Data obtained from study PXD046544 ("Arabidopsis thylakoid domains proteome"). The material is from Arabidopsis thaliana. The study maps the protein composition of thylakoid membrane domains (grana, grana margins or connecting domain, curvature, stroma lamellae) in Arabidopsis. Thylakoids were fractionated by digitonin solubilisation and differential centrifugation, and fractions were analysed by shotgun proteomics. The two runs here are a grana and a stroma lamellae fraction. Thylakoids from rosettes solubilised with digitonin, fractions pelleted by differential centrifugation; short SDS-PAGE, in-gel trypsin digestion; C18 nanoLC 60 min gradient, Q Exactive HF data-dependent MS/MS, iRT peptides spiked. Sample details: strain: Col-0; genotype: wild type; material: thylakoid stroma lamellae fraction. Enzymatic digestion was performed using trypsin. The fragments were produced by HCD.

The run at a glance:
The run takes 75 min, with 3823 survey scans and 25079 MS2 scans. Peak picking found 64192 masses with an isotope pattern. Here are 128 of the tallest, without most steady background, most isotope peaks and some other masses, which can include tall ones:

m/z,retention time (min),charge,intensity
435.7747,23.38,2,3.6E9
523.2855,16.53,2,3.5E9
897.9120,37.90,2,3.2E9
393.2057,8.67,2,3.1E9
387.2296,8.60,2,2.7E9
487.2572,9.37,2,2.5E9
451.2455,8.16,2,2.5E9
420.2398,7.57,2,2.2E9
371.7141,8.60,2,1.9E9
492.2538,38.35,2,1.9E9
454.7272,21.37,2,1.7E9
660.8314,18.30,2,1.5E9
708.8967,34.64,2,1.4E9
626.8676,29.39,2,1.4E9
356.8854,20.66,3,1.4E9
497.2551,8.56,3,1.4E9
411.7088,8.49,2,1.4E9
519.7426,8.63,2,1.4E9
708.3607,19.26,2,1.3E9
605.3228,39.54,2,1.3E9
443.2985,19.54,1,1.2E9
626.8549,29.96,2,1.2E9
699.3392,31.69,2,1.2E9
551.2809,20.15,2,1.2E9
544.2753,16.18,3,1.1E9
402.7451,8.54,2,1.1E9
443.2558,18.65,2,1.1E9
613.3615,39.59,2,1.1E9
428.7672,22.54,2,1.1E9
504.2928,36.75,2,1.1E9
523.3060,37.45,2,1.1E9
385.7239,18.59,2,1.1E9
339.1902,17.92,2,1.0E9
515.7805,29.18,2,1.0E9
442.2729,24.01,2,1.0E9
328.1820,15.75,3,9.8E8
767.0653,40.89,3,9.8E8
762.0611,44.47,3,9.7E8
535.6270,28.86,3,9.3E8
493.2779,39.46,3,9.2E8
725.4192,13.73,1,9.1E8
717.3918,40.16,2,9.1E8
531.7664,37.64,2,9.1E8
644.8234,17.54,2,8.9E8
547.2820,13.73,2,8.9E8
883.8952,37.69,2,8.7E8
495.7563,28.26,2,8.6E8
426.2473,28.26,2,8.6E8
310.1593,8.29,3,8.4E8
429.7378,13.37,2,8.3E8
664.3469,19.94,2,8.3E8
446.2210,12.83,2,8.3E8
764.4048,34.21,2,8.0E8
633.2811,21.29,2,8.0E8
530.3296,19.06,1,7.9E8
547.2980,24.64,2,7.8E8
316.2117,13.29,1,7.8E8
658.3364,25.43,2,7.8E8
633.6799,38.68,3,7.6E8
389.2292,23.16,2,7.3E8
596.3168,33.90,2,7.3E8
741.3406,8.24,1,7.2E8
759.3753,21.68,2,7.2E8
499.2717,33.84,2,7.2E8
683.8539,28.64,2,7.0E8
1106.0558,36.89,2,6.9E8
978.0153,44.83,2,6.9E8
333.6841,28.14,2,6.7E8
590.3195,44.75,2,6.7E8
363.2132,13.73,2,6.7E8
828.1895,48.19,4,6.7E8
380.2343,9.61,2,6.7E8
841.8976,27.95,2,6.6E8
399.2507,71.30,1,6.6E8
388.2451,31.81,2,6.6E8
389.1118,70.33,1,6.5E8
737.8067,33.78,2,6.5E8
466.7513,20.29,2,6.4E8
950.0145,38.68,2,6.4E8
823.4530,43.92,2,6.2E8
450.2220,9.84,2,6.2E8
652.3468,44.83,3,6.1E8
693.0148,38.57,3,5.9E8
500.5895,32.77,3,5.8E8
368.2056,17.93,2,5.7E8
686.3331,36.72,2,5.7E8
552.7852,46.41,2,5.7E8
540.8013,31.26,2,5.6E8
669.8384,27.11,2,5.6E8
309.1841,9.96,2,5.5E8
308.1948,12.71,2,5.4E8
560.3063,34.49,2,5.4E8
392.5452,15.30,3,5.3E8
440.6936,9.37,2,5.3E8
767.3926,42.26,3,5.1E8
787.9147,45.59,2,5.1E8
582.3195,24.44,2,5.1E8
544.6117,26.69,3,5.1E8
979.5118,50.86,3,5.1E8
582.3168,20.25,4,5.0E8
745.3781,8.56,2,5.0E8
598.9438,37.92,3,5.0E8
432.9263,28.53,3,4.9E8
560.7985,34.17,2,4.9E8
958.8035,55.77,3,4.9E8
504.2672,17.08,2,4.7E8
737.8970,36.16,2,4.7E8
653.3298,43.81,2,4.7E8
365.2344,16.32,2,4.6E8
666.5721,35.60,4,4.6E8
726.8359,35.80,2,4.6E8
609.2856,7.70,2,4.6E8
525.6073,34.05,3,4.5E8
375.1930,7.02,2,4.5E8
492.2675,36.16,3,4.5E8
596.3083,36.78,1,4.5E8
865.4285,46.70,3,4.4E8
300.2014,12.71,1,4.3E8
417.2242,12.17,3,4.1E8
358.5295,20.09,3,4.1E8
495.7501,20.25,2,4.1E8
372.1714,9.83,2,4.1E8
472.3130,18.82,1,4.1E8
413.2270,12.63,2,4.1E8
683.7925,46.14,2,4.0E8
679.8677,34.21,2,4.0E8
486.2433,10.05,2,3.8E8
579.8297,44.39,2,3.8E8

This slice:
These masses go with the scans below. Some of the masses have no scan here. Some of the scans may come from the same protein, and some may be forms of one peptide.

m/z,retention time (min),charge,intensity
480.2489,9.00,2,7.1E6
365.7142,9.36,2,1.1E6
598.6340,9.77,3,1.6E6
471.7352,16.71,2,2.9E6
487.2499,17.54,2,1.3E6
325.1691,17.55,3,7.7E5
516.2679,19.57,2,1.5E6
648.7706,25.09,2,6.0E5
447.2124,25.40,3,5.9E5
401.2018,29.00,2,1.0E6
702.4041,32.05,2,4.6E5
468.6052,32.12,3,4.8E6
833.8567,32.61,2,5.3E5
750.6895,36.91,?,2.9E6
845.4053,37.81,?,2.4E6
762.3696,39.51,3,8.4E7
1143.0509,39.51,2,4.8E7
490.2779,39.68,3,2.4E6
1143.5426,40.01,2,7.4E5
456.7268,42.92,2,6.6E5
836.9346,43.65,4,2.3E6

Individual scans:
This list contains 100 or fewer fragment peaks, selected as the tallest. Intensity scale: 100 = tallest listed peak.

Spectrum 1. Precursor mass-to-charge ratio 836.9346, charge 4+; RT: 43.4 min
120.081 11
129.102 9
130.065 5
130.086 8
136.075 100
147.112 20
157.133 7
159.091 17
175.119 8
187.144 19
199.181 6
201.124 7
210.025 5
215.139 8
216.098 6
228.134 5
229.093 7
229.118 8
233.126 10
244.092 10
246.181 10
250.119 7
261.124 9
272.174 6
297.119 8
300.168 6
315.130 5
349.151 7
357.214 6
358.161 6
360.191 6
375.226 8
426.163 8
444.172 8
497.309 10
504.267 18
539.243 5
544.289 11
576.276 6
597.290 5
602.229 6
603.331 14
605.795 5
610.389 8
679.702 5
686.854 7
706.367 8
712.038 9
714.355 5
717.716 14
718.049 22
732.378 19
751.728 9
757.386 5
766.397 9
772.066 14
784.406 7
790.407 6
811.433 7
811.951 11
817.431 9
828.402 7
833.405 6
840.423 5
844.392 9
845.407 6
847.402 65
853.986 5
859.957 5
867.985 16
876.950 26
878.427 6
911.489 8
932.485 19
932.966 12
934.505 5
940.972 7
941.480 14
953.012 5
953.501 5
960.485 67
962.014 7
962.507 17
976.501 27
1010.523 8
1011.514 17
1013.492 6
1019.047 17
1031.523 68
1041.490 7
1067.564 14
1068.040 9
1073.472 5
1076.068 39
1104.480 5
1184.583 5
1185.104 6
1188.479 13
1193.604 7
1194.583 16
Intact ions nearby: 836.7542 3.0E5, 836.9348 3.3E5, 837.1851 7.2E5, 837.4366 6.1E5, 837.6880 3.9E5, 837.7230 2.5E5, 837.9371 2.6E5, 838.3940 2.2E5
Proposed sequence: YPVVVRFAKVNYANISTNNYALDEVEEVK
Match probability: 0.99
Source protein: Photosystem I reaction center subunit IV B, chloroplastic (PSAE2, Q9S714)
Fragment matches:
120.081: immonium F
129.102: y1-H2O
130.086: y1-NH3
136.075: immonium Y
147.112: y1
201.124: internal IS
216.098: internal TN
228.134: internal NI
229.093: internal NN
229.118: internal LD
233.126: a2
246.181: y2
261.124: b2
349.151: internal NYA
357.214: y3-H2O
358.161: internal LDE
360.191: b3
375.226: y3
504.267: y4
603.331: y5
679.702: b18³⁺
714.355: y6-H2O
717.716: b19³⁺
718.049: b19³⁺ M+1
732.378: y6
772.066: b20³⁺
811.433: b14²⁺
847.402: y7
867.985: b15²⁺
911.489: b16²⁺
953.012: b17-H2O²⁺
953.501: b17-NH3²⁺
960.485: y8
962.014: b17²⁺
1010.523: b18-NH3²⁺
1019.047: b18²⁺
1031.523: y9
1067.564: b19-NH3²⁺
1076.068: b19²⁺
1194.583: y10

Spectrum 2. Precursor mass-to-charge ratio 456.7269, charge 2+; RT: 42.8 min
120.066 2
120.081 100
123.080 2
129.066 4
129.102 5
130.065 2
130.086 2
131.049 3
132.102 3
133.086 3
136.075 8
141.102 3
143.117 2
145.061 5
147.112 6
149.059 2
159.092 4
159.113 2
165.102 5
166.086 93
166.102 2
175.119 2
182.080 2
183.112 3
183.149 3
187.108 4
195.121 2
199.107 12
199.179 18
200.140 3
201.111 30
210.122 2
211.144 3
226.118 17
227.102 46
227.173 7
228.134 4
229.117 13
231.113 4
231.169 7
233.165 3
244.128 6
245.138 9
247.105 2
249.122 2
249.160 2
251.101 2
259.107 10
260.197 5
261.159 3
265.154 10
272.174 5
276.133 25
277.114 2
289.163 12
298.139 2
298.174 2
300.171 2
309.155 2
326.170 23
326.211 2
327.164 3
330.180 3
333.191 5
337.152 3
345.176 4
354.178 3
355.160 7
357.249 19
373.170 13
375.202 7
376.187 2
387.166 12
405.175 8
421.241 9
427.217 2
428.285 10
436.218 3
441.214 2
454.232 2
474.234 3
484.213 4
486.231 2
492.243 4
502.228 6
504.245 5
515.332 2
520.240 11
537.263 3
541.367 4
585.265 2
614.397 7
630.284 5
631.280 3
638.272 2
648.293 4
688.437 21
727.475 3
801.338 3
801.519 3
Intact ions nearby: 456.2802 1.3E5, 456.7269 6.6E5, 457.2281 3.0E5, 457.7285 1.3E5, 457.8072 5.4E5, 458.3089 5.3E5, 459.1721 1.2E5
Proposed sequence: GSVEFQVF
Match probability: 0.99
Source protein: Small ribosomal subunit protein uS15c (rps15, P56805)
Fragment matches:
120.081: immonium F
145.061: b2
166.086: y1
226.118: b3-H2O
244.128: b3
265.154: y2
345.176: a4
355.160: b4-H2O
373.170: b4
375.202: y3-H2O
376.187: y3-NH3
387.166: internal EFQ-H2O
405.175: internal EFQ
492.243: a5
502.228: b5-H2O
504.245: internal VEFQ
520.240: b5
630.284: b6-H2O
648.293: b6

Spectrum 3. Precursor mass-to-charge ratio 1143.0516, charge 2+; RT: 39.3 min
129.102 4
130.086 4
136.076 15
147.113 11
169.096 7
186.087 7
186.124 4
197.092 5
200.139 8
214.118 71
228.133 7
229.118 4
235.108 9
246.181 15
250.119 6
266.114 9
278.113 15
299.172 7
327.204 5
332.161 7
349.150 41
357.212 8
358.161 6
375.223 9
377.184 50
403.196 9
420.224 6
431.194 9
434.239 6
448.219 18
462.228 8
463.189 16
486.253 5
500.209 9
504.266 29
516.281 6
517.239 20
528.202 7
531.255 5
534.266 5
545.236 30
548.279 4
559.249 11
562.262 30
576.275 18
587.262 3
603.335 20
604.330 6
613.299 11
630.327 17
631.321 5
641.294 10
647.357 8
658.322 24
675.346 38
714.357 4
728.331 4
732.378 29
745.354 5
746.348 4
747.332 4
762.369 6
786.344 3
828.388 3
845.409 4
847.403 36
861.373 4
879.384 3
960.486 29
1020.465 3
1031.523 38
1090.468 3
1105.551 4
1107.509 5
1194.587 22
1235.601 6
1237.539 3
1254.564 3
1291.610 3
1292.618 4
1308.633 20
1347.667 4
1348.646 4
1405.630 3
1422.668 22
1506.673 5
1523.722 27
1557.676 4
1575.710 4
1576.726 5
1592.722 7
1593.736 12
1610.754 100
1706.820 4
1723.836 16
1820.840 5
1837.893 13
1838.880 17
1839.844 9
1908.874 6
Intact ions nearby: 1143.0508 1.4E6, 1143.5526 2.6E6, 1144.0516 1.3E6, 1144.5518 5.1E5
Relative to scan 1, the neutral mass is about 1059.62 Da lighter. The peaks in common include that scan's y3, y4, y5, y6, y7, y8, y9 and y10.
Proposed sequence: VNYANISTNNYALDEVEEVK
Match probability: 0.99
Source protein: Photosystem I reaction center subunit IV B, chloroplastic (PSAE2, Q9S714)
Fragment matches:
129.102: y1-H2O
130.086: y1-NH3
136.076: immonium Y
147.113: y1
186.087: internal AN
186.124: a2
197.092: b2-NH3
200.139: internal NI-CO
214.118: b2
228.133: internal NI
229.118: internal LD
235.108: internal YA
246.181: y2
250.119: internal NY-CO
278.113: internal NY
299.172: internal ANI
349.150: internal NYA
357.212: y3-H2O
358.161: internal LDE
375.223: y3
377.184: b3
420.224: a4
431.194: b4-NH3
448.219: b4
486.253: y4-H2O
504.266: y4
534.266: a5
545.236: b5-NH3
562.262: b5
603.335: y5
658.322: b6-NH3
675.346: b6
732.378: y6
745.354: b7-NH3
845.409: b8-H2O
847.403: y7
960.486: y8
1031.523: y9
1194.587: y10
1237.539: b11-NH3
1254.564: b11
1291.610: y11-NH3
1292.618: y11-NH3 M+1
1308.633: y11
1422.668: y12
1523.722: y13
1593.736: y14-NH3
1610.754: y14
1706.820: y15-NH3
1723.836: y15
1820.840: y16-NH3
1837.893: y16

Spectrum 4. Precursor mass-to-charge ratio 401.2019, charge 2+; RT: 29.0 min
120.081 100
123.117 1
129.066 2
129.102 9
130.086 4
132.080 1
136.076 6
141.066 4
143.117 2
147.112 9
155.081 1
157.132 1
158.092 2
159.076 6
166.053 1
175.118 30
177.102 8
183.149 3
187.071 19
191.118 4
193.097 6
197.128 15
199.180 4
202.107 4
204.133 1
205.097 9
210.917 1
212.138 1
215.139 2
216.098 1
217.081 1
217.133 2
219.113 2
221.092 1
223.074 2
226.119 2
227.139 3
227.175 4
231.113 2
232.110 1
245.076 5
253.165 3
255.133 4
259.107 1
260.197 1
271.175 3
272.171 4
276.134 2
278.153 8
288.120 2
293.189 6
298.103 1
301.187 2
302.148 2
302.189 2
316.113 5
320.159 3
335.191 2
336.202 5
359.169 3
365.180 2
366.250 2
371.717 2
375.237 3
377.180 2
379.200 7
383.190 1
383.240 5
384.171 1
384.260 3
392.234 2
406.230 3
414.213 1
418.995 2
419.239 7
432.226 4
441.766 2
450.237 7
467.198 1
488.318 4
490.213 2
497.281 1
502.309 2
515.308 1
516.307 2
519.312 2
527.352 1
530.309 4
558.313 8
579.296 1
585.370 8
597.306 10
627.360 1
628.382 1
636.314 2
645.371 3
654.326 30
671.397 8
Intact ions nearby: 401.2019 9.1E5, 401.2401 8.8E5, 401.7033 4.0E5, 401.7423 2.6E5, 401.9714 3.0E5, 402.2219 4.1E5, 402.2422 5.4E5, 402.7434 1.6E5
Proposed sequence: FGFATMK
Match probability: 0.99
Source protein: Small ribosomal subunit protein cS22 (PSRP2, Q8VYM4)
Fragment matches:
120.081: immonium F
129.102: y1-H2O
130.086: y1-NH3
147.112: y1
177.102: a2
205.097: b2
276.134: internal GFA
278.153: y2
302.148: internal FAT-H2O
320.159: internal FAT
377.180: internal GFAT
379.200: y3
432.226: y4-H2O
450.237: y4
579.296: y5-H2O
597.306: y5
636.314: y6-H2O
654.326: y6

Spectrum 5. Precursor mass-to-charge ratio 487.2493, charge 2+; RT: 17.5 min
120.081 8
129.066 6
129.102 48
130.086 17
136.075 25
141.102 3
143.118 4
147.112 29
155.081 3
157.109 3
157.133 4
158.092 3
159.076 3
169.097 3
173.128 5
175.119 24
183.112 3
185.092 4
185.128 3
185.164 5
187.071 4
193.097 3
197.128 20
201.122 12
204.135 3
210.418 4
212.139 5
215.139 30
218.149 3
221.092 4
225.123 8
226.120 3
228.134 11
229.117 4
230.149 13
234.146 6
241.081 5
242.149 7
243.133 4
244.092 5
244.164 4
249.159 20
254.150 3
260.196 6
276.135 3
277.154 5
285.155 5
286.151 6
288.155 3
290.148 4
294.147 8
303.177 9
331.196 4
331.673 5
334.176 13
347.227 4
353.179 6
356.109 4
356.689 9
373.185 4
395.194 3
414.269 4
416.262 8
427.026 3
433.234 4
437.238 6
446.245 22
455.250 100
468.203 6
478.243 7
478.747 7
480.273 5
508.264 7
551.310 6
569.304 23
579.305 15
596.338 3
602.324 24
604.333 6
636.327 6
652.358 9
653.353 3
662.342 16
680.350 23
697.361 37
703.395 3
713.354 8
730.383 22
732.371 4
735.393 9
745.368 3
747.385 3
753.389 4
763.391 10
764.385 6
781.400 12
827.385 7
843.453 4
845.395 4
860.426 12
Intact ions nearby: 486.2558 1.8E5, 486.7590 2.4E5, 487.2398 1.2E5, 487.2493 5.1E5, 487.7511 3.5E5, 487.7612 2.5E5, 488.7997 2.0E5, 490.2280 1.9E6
Proposed sequence: RFGFATM(ox)K
Match probability: 0.95
Source protein: Small ribosomal subunit protein cS22 (PSRP2, Q8VYM4)
Fragment matches:
120.081: immonium F
129.102: y1-H2O
130.086: y1-NH3
147.112: y1
230.149: y2-CH4SO
276.135: y2-H2O
294.147: y2
331.196: y3-CH4SO
331.673: b6-H2O²⁺
395.194: y3
455.250: precursor-CH4SO²⁺
478.243: precursor-H2O²⁺
478.747: precursor-H2O²⁺ M+1
480.273: a4
508.264: b4
551.310: a5
579.305: b5
652.358: a6
662.342: b6-H2O
680.350: b6
753.389: y7-CH4SO
763.391: b7-CH4SO
827.385: b7

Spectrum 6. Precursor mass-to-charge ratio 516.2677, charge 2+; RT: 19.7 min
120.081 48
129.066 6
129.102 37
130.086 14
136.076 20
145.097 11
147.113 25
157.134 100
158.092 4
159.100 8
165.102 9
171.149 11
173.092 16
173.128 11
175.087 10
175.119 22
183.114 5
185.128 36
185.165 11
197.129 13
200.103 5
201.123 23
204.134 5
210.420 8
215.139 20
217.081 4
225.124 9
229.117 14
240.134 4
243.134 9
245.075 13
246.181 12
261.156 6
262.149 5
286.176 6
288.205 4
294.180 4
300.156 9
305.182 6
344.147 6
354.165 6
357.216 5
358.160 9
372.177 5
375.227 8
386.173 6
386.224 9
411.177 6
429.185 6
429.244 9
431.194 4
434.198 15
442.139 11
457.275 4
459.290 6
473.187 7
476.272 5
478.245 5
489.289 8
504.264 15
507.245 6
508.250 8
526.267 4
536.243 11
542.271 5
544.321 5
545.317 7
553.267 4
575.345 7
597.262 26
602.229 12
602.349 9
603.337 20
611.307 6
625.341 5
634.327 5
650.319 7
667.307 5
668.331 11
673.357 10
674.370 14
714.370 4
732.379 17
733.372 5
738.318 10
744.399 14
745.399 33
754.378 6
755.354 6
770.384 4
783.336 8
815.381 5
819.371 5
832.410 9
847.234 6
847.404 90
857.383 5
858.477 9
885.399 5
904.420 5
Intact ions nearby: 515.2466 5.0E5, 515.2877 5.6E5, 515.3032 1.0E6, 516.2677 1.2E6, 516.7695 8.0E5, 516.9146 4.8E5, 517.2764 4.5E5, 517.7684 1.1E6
Against scan 3, this peptide measures about 1253.57 Da lighter. The peaks in common include scan 3's y1, y2, y3, y4, y5, y6 and y7.
Proposed sequence: ALDEVEEVK
Match probability: 0.99
Source protein: Photosystem I reaction center subunit IV B, chloroplastic (PSAE2, Q9S714)
Fragment matches:
129.102: y1-H2O
130.086: y1-NH3
147.113: y1
157.134: a2
185.128: b2
246.181: y2
300.156: b3
344.147: internal DEV
357.216: y3-H2O
358.160: internal LDE
375.227: y3
473.187: internal DEVE
504.264: y4
603.337: y5
714.370: y6-H2O
732.379: y6
847.404: y7

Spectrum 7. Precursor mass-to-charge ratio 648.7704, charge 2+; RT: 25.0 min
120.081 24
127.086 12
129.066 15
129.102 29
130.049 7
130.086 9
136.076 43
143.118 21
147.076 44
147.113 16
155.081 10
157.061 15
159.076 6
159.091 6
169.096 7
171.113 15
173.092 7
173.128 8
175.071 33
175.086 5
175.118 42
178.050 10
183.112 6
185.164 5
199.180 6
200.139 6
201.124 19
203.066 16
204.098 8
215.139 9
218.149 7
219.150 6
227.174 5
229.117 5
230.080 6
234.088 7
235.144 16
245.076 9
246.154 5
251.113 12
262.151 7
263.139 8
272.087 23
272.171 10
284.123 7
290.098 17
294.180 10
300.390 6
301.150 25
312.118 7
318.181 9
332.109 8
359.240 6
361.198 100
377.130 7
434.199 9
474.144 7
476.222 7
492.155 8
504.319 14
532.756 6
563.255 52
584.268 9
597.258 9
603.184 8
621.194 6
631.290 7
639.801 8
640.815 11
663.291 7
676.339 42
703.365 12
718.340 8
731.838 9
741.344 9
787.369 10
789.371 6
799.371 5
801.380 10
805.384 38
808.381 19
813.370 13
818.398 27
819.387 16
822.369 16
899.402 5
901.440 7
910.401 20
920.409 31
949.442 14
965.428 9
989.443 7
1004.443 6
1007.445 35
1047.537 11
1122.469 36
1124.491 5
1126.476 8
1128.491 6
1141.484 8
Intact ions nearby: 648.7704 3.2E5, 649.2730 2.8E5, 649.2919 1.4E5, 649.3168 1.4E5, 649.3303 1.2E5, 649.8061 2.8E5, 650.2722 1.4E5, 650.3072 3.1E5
Proposed sequence: SSDSDEISDWR
Match probability: 0.99
Source protein: Protein NDH-DEPENDENT CYCLIC ELECTRON FLOW 5 (NDF5, Q9C503)
Fragment matches:
147.076: a2
157.061: b2-H2O
159.091: immonium W
173.128: internal IS-CO
175.071: b2
175.118: y1
183.112: internal IS-H2O
201.124: internal IS
203.066: internal SD
245.076: internal DE
272.087: b3-H2O
290.098: b3
332.109: internal SDE
361.198: y2
377.130: b4
474.144: b5-H2O
476.222: y3
492.155: b5
563.255: y4
603.184: b6-H2O
621.194: b6
676.339: y5
787.369: y6-H2O
805.384: y6
920.409: y7
1007.445: y8
1122.469: y9

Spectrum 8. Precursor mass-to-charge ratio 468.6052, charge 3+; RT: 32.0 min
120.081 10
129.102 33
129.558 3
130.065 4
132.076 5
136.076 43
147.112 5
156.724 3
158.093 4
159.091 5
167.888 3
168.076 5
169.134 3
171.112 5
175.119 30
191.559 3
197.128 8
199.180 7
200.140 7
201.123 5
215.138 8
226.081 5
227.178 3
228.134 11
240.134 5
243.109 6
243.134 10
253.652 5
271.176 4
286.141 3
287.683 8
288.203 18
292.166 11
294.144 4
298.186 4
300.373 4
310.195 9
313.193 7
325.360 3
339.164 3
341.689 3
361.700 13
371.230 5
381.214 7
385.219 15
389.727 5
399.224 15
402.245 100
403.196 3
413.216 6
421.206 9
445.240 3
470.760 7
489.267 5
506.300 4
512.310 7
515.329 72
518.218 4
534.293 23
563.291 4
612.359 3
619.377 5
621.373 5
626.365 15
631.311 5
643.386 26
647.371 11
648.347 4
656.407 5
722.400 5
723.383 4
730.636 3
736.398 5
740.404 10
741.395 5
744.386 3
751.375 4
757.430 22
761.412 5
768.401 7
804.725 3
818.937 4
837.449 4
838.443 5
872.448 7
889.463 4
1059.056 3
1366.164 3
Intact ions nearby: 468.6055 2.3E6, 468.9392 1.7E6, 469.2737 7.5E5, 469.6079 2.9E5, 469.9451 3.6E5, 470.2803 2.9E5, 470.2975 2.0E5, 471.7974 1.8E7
Proposed sequence: YKELINQLNIR
Match probability: 0.98
Source protein: Small ribosomal subunit protein uS15c (rps15, P56805)
Fragment matches:
136.076: immonium Y
158.093: y1-NH3
175.119: y1
200.140: internal IN-CO
215.138: internal EL-CO
228.134: internal IN
243.109: internal NQ
243.134: internal EL
271.176: y2-NH3
288.203: y2
292.166: b2
371.230: internal KEL
381.214: b6²⁺
385.219: y3-NH3
402.245: y3
403.196: b3-H2O
421.206: b3
445.240: b7²⁺
506.300: a4
515.329: y4
534.293: b4
612.359: y10-NH3²⁺
619.377: a5
626.365: y5-NH3
643.386: y5
647.371: b5
740.404: y6-NH3
744.386: b6-NH3
757.430: y6
761.412: b6
872.448: b7-NH3
889.463: b7

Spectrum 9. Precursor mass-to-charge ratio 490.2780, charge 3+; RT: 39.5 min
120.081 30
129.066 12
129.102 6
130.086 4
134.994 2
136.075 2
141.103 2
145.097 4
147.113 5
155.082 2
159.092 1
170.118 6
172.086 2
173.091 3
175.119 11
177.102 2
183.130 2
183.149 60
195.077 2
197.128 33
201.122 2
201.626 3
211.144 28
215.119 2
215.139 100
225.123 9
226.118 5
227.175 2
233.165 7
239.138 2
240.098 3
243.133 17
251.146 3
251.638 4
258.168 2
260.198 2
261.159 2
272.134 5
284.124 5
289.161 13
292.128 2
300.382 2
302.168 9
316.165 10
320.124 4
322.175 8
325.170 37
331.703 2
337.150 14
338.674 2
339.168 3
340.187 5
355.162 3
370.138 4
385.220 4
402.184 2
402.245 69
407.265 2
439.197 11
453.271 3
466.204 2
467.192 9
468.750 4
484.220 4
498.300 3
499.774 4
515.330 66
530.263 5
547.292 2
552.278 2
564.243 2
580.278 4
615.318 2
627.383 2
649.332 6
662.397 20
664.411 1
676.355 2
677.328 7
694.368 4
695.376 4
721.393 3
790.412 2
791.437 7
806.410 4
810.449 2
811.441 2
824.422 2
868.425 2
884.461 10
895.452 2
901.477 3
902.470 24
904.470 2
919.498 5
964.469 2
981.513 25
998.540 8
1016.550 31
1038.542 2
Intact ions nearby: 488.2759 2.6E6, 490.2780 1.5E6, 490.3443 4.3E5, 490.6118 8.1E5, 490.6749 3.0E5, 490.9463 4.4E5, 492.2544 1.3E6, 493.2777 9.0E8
Proposed sequence: EIPLPQEFILNR
Match probability: 0.75
Fragment matches:
120.081: immonium F
175.119: y1
183.149: internal IP-CO
201.626: y3²⁺
211.144: internal IP
215.139: a2
225.123: b2-H2O
226.118: internal PQ
227.175: internal IL
233.165: internal FI-CO
243.133: b2
258.168: y4²⁺
261.159: internal FI
272.134: y2-NH3
289.161: y2
322.175: b3-H2O
331.703: y5²⁺
337.150: internal PQE-H2O
340.187: b3
355.162: internal PQE
385.220: y3-NH3
402.245: y3
453.271: b4
498.300: y4-NH3
499.774: y8-H2O²⁺
515.330: y4
662.397: y5
791.437: y6
902.470: y7-NH3
919.498: y7
998.540: y8-H2O
1016.550: y8

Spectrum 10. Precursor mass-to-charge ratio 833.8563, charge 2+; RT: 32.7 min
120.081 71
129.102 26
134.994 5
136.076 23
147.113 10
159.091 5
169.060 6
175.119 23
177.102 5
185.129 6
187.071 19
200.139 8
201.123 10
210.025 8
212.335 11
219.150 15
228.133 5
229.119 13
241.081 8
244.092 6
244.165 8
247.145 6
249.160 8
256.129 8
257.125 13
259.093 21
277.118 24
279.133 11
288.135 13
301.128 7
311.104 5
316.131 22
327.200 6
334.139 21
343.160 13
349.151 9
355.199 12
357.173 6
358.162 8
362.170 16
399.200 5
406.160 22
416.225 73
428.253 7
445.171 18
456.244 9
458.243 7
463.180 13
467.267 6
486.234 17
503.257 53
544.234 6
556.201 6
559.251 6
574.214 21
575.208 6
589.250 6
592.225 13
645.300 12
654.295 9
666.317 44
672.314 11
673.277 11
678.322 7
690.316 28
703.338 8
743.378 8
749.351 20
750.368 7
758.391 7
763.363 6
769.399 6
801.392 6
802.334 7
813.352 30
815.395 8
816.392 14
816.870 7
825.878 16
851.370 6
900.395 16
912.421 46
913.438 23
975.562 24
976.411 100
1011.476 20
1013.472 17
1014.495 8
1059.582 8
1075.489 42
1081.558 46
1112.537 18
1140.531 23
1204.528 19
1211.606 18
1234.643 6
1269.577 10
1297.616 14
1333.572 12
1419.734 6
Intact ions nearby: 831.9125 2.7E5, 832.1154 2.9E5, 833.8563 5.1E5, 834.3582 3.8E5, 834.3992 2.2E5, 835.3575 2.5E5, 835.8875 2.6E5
Proposed sequence: EGFEEVYM(ox)YSPGSR
Match probability: 0.99
Source protein: Protein NDH-DEPENDENT CYCLIC ELECTRON FLOW 5 (NDF5, Q9C503)
Fragment matches:
120.081: immonium F
136.076: immonium Y
169.060: b2-H2O
175.119: y1
187.071: b2
201.123: internal EV-CO
229.119: internal EV
241.081: internal EE-H2O
259.093: internal EE
277.118: internal FE
311.104: internal YM(ox)
316.131: b3-H2O
334.139: b3
358.162: internal EEV
399.200: y4-NH3
406.160: internal FEE
416.225: y4
445.171: b4-H2O
463.180: b4
486.234: y5-NH3
503.257: y5
574.214: b5-H2O
592.225: b5
666.317: y6
673.277: b6-H2O
813.352: y7
912.421: y8-CH4SO
976.411: y8
1075.489: y9
1140.531: y10-CH4SO
1204.528: y10
1269.577: y11-CH4SO
1333.572: y11

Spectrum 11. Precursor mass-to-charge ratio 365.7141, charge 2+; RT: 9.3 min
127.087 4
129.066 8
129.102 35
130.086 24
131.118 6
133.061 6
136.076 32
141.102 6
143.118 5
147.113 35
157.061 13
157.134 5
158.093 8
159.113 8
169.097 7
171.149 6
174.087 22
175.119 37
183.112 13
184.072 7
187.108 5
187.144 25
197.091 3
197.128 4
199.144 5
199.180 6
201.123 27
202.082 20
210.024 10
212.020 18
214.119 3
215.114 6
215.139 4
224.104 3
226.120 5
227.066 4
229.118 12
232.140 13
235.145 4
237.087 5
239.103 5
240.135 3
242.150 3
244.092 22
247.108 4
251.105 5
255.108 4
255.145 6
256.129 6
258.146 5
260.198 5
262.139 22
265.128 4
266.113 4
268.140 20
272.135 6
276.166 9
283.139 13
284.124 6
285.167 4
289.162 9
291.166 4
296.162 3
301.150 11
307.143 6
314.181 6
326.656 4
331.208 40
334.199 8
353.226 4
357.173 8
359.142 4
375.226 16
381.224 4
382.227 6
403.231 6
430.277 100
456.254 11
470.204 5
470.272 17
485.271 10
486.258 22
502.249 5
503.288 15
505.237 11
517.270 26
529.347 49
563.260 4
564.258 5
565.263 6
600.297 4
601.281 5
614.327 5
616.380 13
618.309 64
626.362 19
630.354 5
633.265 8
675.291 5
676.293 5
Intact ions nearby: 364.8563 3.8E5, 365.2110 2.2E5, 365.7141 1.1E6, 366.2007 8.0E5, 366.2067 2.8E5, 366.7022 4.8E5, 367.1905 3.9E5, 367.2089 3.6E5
Proposed sequence: NSVVVGR
Match probability: 0.99
Source protein: Protein NDH-DEPENDENT CYCLIC ELECTRON FLOW 5 (NDF5, Q9C503)
Fragment matches:
158.093: y1-NH3
174.087: a2
175.119: y1
184.072: b2-H2O
202.082: b2
215.114: y2-NH3
232.140: y2
283.139: b3-H2O
284.124: b3-NH3
301.150: b3
314.181: y3-NH3
331.208: y3
430.277: y4
529.347: y5
616.380: y6

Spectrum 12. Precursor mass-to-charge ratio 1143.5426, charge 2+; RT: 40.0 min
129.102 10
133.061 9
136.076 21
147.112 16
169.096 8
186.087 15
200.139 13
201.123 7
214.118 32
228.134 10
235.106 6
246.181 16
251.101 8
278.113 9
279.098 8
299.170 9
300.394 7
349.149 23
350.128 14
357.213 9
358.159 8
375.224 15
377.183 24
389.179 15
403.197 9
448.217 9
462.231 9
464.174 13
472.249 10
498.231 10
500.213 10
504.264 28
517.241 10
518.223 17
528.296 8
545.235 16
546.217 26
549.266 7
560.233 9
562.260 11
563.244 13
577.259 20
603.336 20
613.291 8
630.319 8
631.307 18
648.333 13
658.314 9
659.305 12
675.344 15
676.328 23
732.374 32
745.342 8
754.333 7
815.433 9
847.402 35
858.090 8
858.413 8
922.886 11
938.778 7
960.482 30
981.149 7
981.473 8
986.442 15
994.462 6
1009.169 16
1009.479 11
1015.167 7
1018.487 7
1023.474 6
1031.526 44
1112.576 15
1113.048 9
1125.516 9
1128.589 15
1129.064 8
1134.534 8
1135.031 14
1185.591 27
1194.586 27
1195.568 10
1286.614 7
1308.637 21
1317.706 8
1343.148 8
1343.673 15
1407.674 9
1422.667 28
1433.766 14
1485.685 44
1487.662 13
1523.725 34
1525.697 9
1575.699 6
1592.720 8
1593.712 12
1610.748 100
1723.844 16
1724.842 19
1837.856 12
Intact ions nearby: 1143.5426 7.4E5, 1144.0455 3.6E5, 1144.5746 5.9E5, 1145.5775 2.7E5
Relative to scan 3, the neutral mass is about 0.98 Da heavier. The peaks in common include scan 3's y8, y9, y10, y11, y12, y13, y14 and y15. Moved by the same mass: scan 3's b5 to 563.244, b6 to 676.328.
Proposed sequence: VNYAN(deam)ISTNNYALDEVEEVK
Match probability: 0.95
Source protein: Photosystem I reaction center subunit IV B, chloroplastic (PSAE2, Q9S714)
Fragment matches:
129.102: y1-H2O
136.076: immonium Y
147.112: y1
201.123: internal IS
214.118: b2
235.106: internal YA
246.181: y2
278.113: internal NY
349.149: internal NYA
357.213: y3-H2O
358.159: internal LDE
375.224: y3
377.183: b3
448.217: b4
462.231: internal NYAL
464.174: internal NYAN(deam)
504.264: y4
545.235: b5-H2O
546.217: b5-NH3
563.244: b5
603.336: y5
648.333: a6
658.314: b6-H2O
659.305: b6-NH3
676.328: b6
732.374: y6
745.342: b7-H2O
847.402: y7
960.482: y8
1031.526: y9
1134.534: precursor-H2O²⁺
1135.031: precursor-NH3²⁺
1194.586: y10
1308.637: y11
1422.667: y12
1523.725: y13
1592.720: y14-H2O
1593.712: y14-NH3
1610.748: y14
1723.844: y15
1724.842: y15 M+1

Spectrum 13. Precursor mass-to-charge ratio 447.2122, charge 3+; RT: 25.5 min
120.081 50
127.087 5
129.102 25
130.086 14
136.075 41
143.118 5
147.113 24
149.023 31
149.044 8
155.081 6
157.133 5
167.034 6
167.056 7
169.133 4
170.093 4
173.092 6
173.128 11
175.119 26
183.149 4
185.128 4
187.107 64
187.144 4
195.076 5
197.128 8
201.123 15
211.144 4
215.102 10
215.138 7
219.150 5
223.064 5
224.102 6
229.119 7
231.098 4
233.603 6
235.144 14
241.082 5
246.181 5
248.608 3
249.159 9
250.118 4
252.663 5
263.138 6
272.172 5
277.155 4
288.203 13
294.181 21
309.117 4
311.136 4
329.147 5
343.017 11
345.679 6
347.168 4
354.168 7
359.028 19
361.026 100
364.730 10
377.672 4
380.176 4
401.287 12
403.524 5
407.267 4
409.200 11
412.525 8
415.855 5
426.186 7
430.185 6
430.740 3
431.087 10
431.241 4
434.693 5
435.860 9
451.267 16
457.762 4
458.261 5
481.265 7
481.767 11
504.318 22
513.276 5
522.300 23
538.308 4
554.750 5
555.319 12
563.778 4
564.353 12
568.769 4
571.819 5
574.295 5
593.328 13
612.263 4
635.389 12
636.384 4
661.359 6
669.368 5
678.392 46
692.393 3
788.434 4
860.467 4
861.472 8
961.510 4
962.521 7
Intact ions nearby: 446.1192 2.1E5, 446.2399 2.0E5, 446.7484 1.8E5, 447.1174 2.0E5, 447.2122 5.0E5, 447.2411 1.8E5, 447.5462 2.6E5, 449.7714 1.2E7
Proposed sequence: unidentified

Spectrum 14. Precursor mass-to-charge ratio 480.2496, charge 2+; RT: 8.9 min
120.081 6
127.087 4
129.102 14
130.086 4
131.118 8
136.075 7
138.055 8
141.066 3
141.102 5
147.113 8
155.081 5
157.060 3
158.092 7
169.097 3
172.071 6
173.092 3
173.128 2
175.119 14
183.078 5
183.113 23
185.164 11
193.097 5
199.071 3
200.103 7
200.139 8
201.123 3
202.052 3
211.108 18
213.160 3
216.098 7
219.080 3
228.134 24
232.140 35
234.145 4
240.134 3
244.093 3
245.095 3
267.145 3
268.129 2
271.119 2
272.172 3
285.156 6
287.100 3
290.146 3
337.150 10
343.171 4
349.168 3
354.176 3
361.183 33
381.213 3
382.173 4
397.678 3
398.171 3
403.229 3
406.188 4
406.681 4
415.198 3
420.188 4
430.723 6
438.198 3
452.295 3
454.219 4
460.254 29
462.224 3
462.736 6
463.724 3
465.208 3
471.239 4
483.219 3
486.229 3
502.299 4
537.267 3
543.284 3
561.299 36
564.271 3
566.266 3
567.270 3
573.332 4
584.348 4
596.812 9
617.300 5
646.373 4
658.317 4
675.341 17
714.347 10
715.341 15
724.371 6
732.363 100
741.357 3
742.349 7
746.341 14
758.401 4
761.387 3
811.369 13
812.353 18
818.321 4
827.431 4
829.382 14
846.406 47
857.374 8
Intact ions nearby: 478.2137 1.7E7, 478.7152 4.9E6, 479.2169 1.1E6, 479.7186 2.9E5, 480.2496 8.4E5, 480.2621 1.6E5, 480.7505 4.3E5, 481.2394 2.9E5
Proposed sequence: LNGNTVEGR
Match probability: 0.99
Source protein: Small ribosomal subunit protein cS22 (PSRP2, Q8VYM4)
Fragment matches:
158.092: y1-NH3
172.071: internal NG
173.128: internal TV-CO
175.119: y1
183.113: internal TV-H2O
200.139: a2
201.123: internal TV
211.108: b2-NH3
216.098: internal NT
228.134: b2
232.140: y2
267.145: b3-H2O
268.129: b3-NH3
285.156: b3
343.171: y3-H2O
361.183: y3
382.173: b4-NH3
415.198: y8-NH3²⁺
460.254: y4
471.239: precursor-H2O²⁺
483.219: b5-NH3
543.284: y5-H2O
561.299: y5
658.317: y6-NH3
675.341: y6
714.347: y7-H2O
715.341: y7-NH3
732.363: y7
829.382: y8-NH3
846.406: y8

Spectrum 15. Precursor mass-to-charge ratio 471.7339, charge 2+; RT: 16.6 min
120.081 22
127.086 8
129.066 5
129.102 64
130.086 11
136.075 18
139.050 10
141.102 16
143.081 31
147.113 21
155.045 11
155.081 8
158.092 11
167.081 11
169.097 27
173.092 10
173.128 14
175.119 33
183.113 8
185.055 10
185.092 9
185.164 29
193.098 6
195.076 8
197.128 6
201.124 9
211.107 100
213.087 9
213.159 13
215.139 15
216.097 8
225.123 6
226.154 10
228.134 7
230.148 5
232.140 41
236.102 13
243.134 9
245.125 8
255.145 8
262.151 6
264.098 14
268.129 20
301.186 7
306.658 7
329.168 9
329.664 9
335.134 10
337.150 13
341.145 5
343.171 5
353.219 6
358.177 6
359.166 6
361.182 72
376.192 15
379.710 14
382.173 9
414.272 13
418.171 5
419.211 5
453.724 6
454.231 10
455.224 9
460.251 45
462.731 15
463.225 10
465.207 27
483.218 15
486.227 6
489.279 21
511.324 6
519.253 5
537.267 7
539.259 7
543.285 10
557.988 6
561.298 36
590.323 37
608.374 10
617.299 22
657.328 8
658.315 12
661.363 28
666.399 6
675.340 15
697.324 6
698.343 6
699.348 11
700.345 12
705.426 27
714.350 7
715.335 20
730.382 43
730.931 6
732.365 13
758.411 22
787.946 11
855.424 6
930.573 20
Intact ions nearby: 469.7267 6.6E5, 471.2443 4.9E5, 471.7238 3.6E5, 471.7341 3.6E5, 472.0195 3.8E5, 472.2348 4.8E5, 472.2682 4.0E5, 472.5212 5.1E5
Compared with scan 14, the neutral mass is about 17.03 Da lighter. The peaks in common include scan 14's y1, y2, y3, y4, y5, y6 and y7. Moved by the same mass: that scan's b2 to 211.107, b3 to 268.129.
Proposed sequence: LN(-nh3)GNTVEGR
Match probability: 0.70
Source protein: Small ribosomal subunit protein cS22 (PSRP2, Q8VYM4), if the peptide is right
Fragment matches:
158.092: y1-NH3
175.119: y1
183.113: a2
193.098: b2-H2O
211.107: b2
232.140: y2
268.129: b3
329.168: y6-H2O²⁺
329.664: y6-NH3²⁺
343.171: y3-H2O
361.182: y3
382.173: b4
455.224: a5
460.251: y4
462.731: precursor-H2O²⁺
463.225: precursor-NH3²⁺
465.207: b5-H2O
483.218: b5
543.285: y5-H2O
561.298: y5
657.328: y6-H2O
658.315: y6-NH3
675.340: y6
714.350: y7-H2O
715.335: y7-NH3
732.365: y7

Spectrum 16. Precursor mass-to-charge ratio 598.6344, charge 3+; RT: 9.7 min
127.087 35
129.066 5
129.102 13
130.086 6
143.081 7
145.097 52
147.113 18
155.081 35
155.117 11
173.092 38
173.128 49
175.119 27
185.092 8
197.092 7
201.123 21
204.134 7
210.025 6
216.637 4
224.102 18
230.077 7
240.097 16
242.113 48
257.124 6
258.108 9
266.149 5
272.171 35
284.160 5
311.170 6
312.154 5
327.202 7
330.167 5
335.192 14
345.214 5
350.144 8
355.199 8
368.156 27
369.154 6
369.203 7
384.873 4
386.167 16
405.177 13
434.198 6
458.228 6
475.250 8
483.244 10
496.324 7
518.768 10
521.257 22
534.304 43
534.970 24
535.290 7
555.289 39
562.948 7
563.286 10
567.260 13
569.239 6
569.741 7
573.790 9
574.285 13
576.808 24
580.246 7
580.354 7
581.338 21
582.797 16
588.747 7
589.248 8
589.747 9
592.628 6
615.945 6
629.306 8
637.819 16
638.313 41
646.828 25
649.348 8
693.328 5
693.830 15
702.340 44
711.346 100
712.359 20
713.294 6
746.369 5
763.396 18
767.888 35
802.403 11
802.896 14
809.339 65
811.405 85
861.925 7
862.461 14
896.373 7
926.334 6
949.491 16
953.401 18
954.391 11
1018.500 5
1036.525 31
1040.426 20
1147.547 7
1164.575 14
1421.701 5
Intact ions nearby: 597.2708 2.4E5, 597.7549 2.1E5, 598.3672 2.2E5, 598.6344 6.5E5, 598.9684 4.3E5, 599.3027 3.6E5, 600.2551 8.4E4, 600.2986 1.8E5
Proposed sequence: ATSIEQQSSVNKGESTK
Match probability: 0.99
Source protein: Protein YCF54, chloroplastic (YCF54, Q9LVM3)
Fragment matches:
129.102: y1-H2O
130.086: y1-NH3
145.097: a2
147.113: y1
155.081: b2-H2O
173.092: b2
173.128: internal SI-CO
201.123: internal SI
240.097: internal EQ-H2O
242.113: b3-H2O
257.124: internal QQ
258.108: internal EQ
312.154: internal SIE-H2O
330.167: internal SIE
335.192: y3
355.199: b4-H2O
368.156: internal EQQ-H2O
386.167: internal EQQ
475.250: y9²⁺
518.768: y10²⁺
521.257: y5
573.790: y11-H2O²⁺
574.285: y11-NH3²⁺
582.797: y11²⁺
592.628: precursor-H2O³⁺
637.819: y12-H2O²⁺
638.313: y12-NH3²⁺
646.828: y12²⁺
649.348: y6
702.340: y13-H2O²⁺
711.346: y13²⁺
746.369: y7-NH3
763.396: y7
767.888: y14²⁺
802.403: y15-H2O²⁺
802.896: y15-NH3²⁺
811.405: y15²⁺
861.925: y16²⁺
862.461: y8
949.491: y9
1018.500: y10-H2O
1036.525: y10
1147.547: y11-NH3
1164.575: y11
1421.701: y13

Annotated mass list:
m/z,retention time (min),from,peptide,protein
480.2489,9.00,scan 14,LNGNTVEGR,PSRP2
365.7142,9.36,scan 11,NSVVVGR,NDF5
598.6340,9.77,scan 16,ATSIEQQSSVNKGESTK,YCF54
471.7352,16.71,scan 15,LN(-nh3)GNTVEGR (uncertain),"PSRP2, if the peptide is right"
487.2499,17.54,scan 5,RFGFATM(ox)K,PSRP2
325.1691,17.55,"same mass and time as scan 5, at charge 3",RFGFATM(ox)K,PSRP2
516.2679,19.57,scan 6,ALDEVEEVK,PSAE2
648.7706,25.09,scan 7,SSDSDEISDWR,NDF5
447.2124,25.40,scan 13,unknown,-
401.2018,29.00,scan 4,FGFATMK,PSRP2
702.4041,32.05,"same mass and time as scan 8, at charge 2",YKELINQLNIR,rps15
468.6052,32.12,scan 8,YKELINQLNIR,rps15
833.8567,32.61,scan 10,EGFEEVYM(ox)YSPGSR,NDF5
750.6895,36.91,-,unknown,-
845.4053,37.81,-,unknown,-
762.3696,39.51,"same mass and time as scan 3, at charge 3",VNYANISTNNYALDEVEEVK,PSAE2
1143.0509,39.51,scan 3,VNYANISTNNYALDEVEEVK,PSAE2
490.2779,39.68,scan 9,EIPLPQEFILNR (uncertain),-
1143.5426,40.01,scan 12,VNYAN(deam)ISTNNYALDEVEEVK,PSAE2
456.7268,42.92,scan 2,GSVEFQVF,rps15
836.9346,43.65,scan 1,YPVVVRFAKVNYANISTNNYALDEVEEVK,PSAE2

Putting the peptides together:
- Scans 1, 3, 6 and 12: 3 peptides of Photosystem I reaction center subunit IV B, chloroplastic (PSAE2, Q9S714). These scans cover residues 117-145 of its 145 residues.
- Scans 2 and 8: 2 peptides of Small ribosomal subunit protein uS15c (rps15, P56805). These scans cover residues 18-25 and 73-83 of its 88 residues.
- Scans 4, 5 and 14: 3 peptides of Small ribosomal subunit protein cS22 (PSRP2, Q8VYM4). These scans cover residues 118-125 and 137-145 of its 253 residues. Scan 15 may belong here too.
- Scans 7, 10 and 11: 3 peptides of Protein NDH-DEPENDENT CYCLIC ELECTRON FLOW 5 (NDF5, Q9C503). These scans cover residues 143-153 and 294-314 of its 354 residues.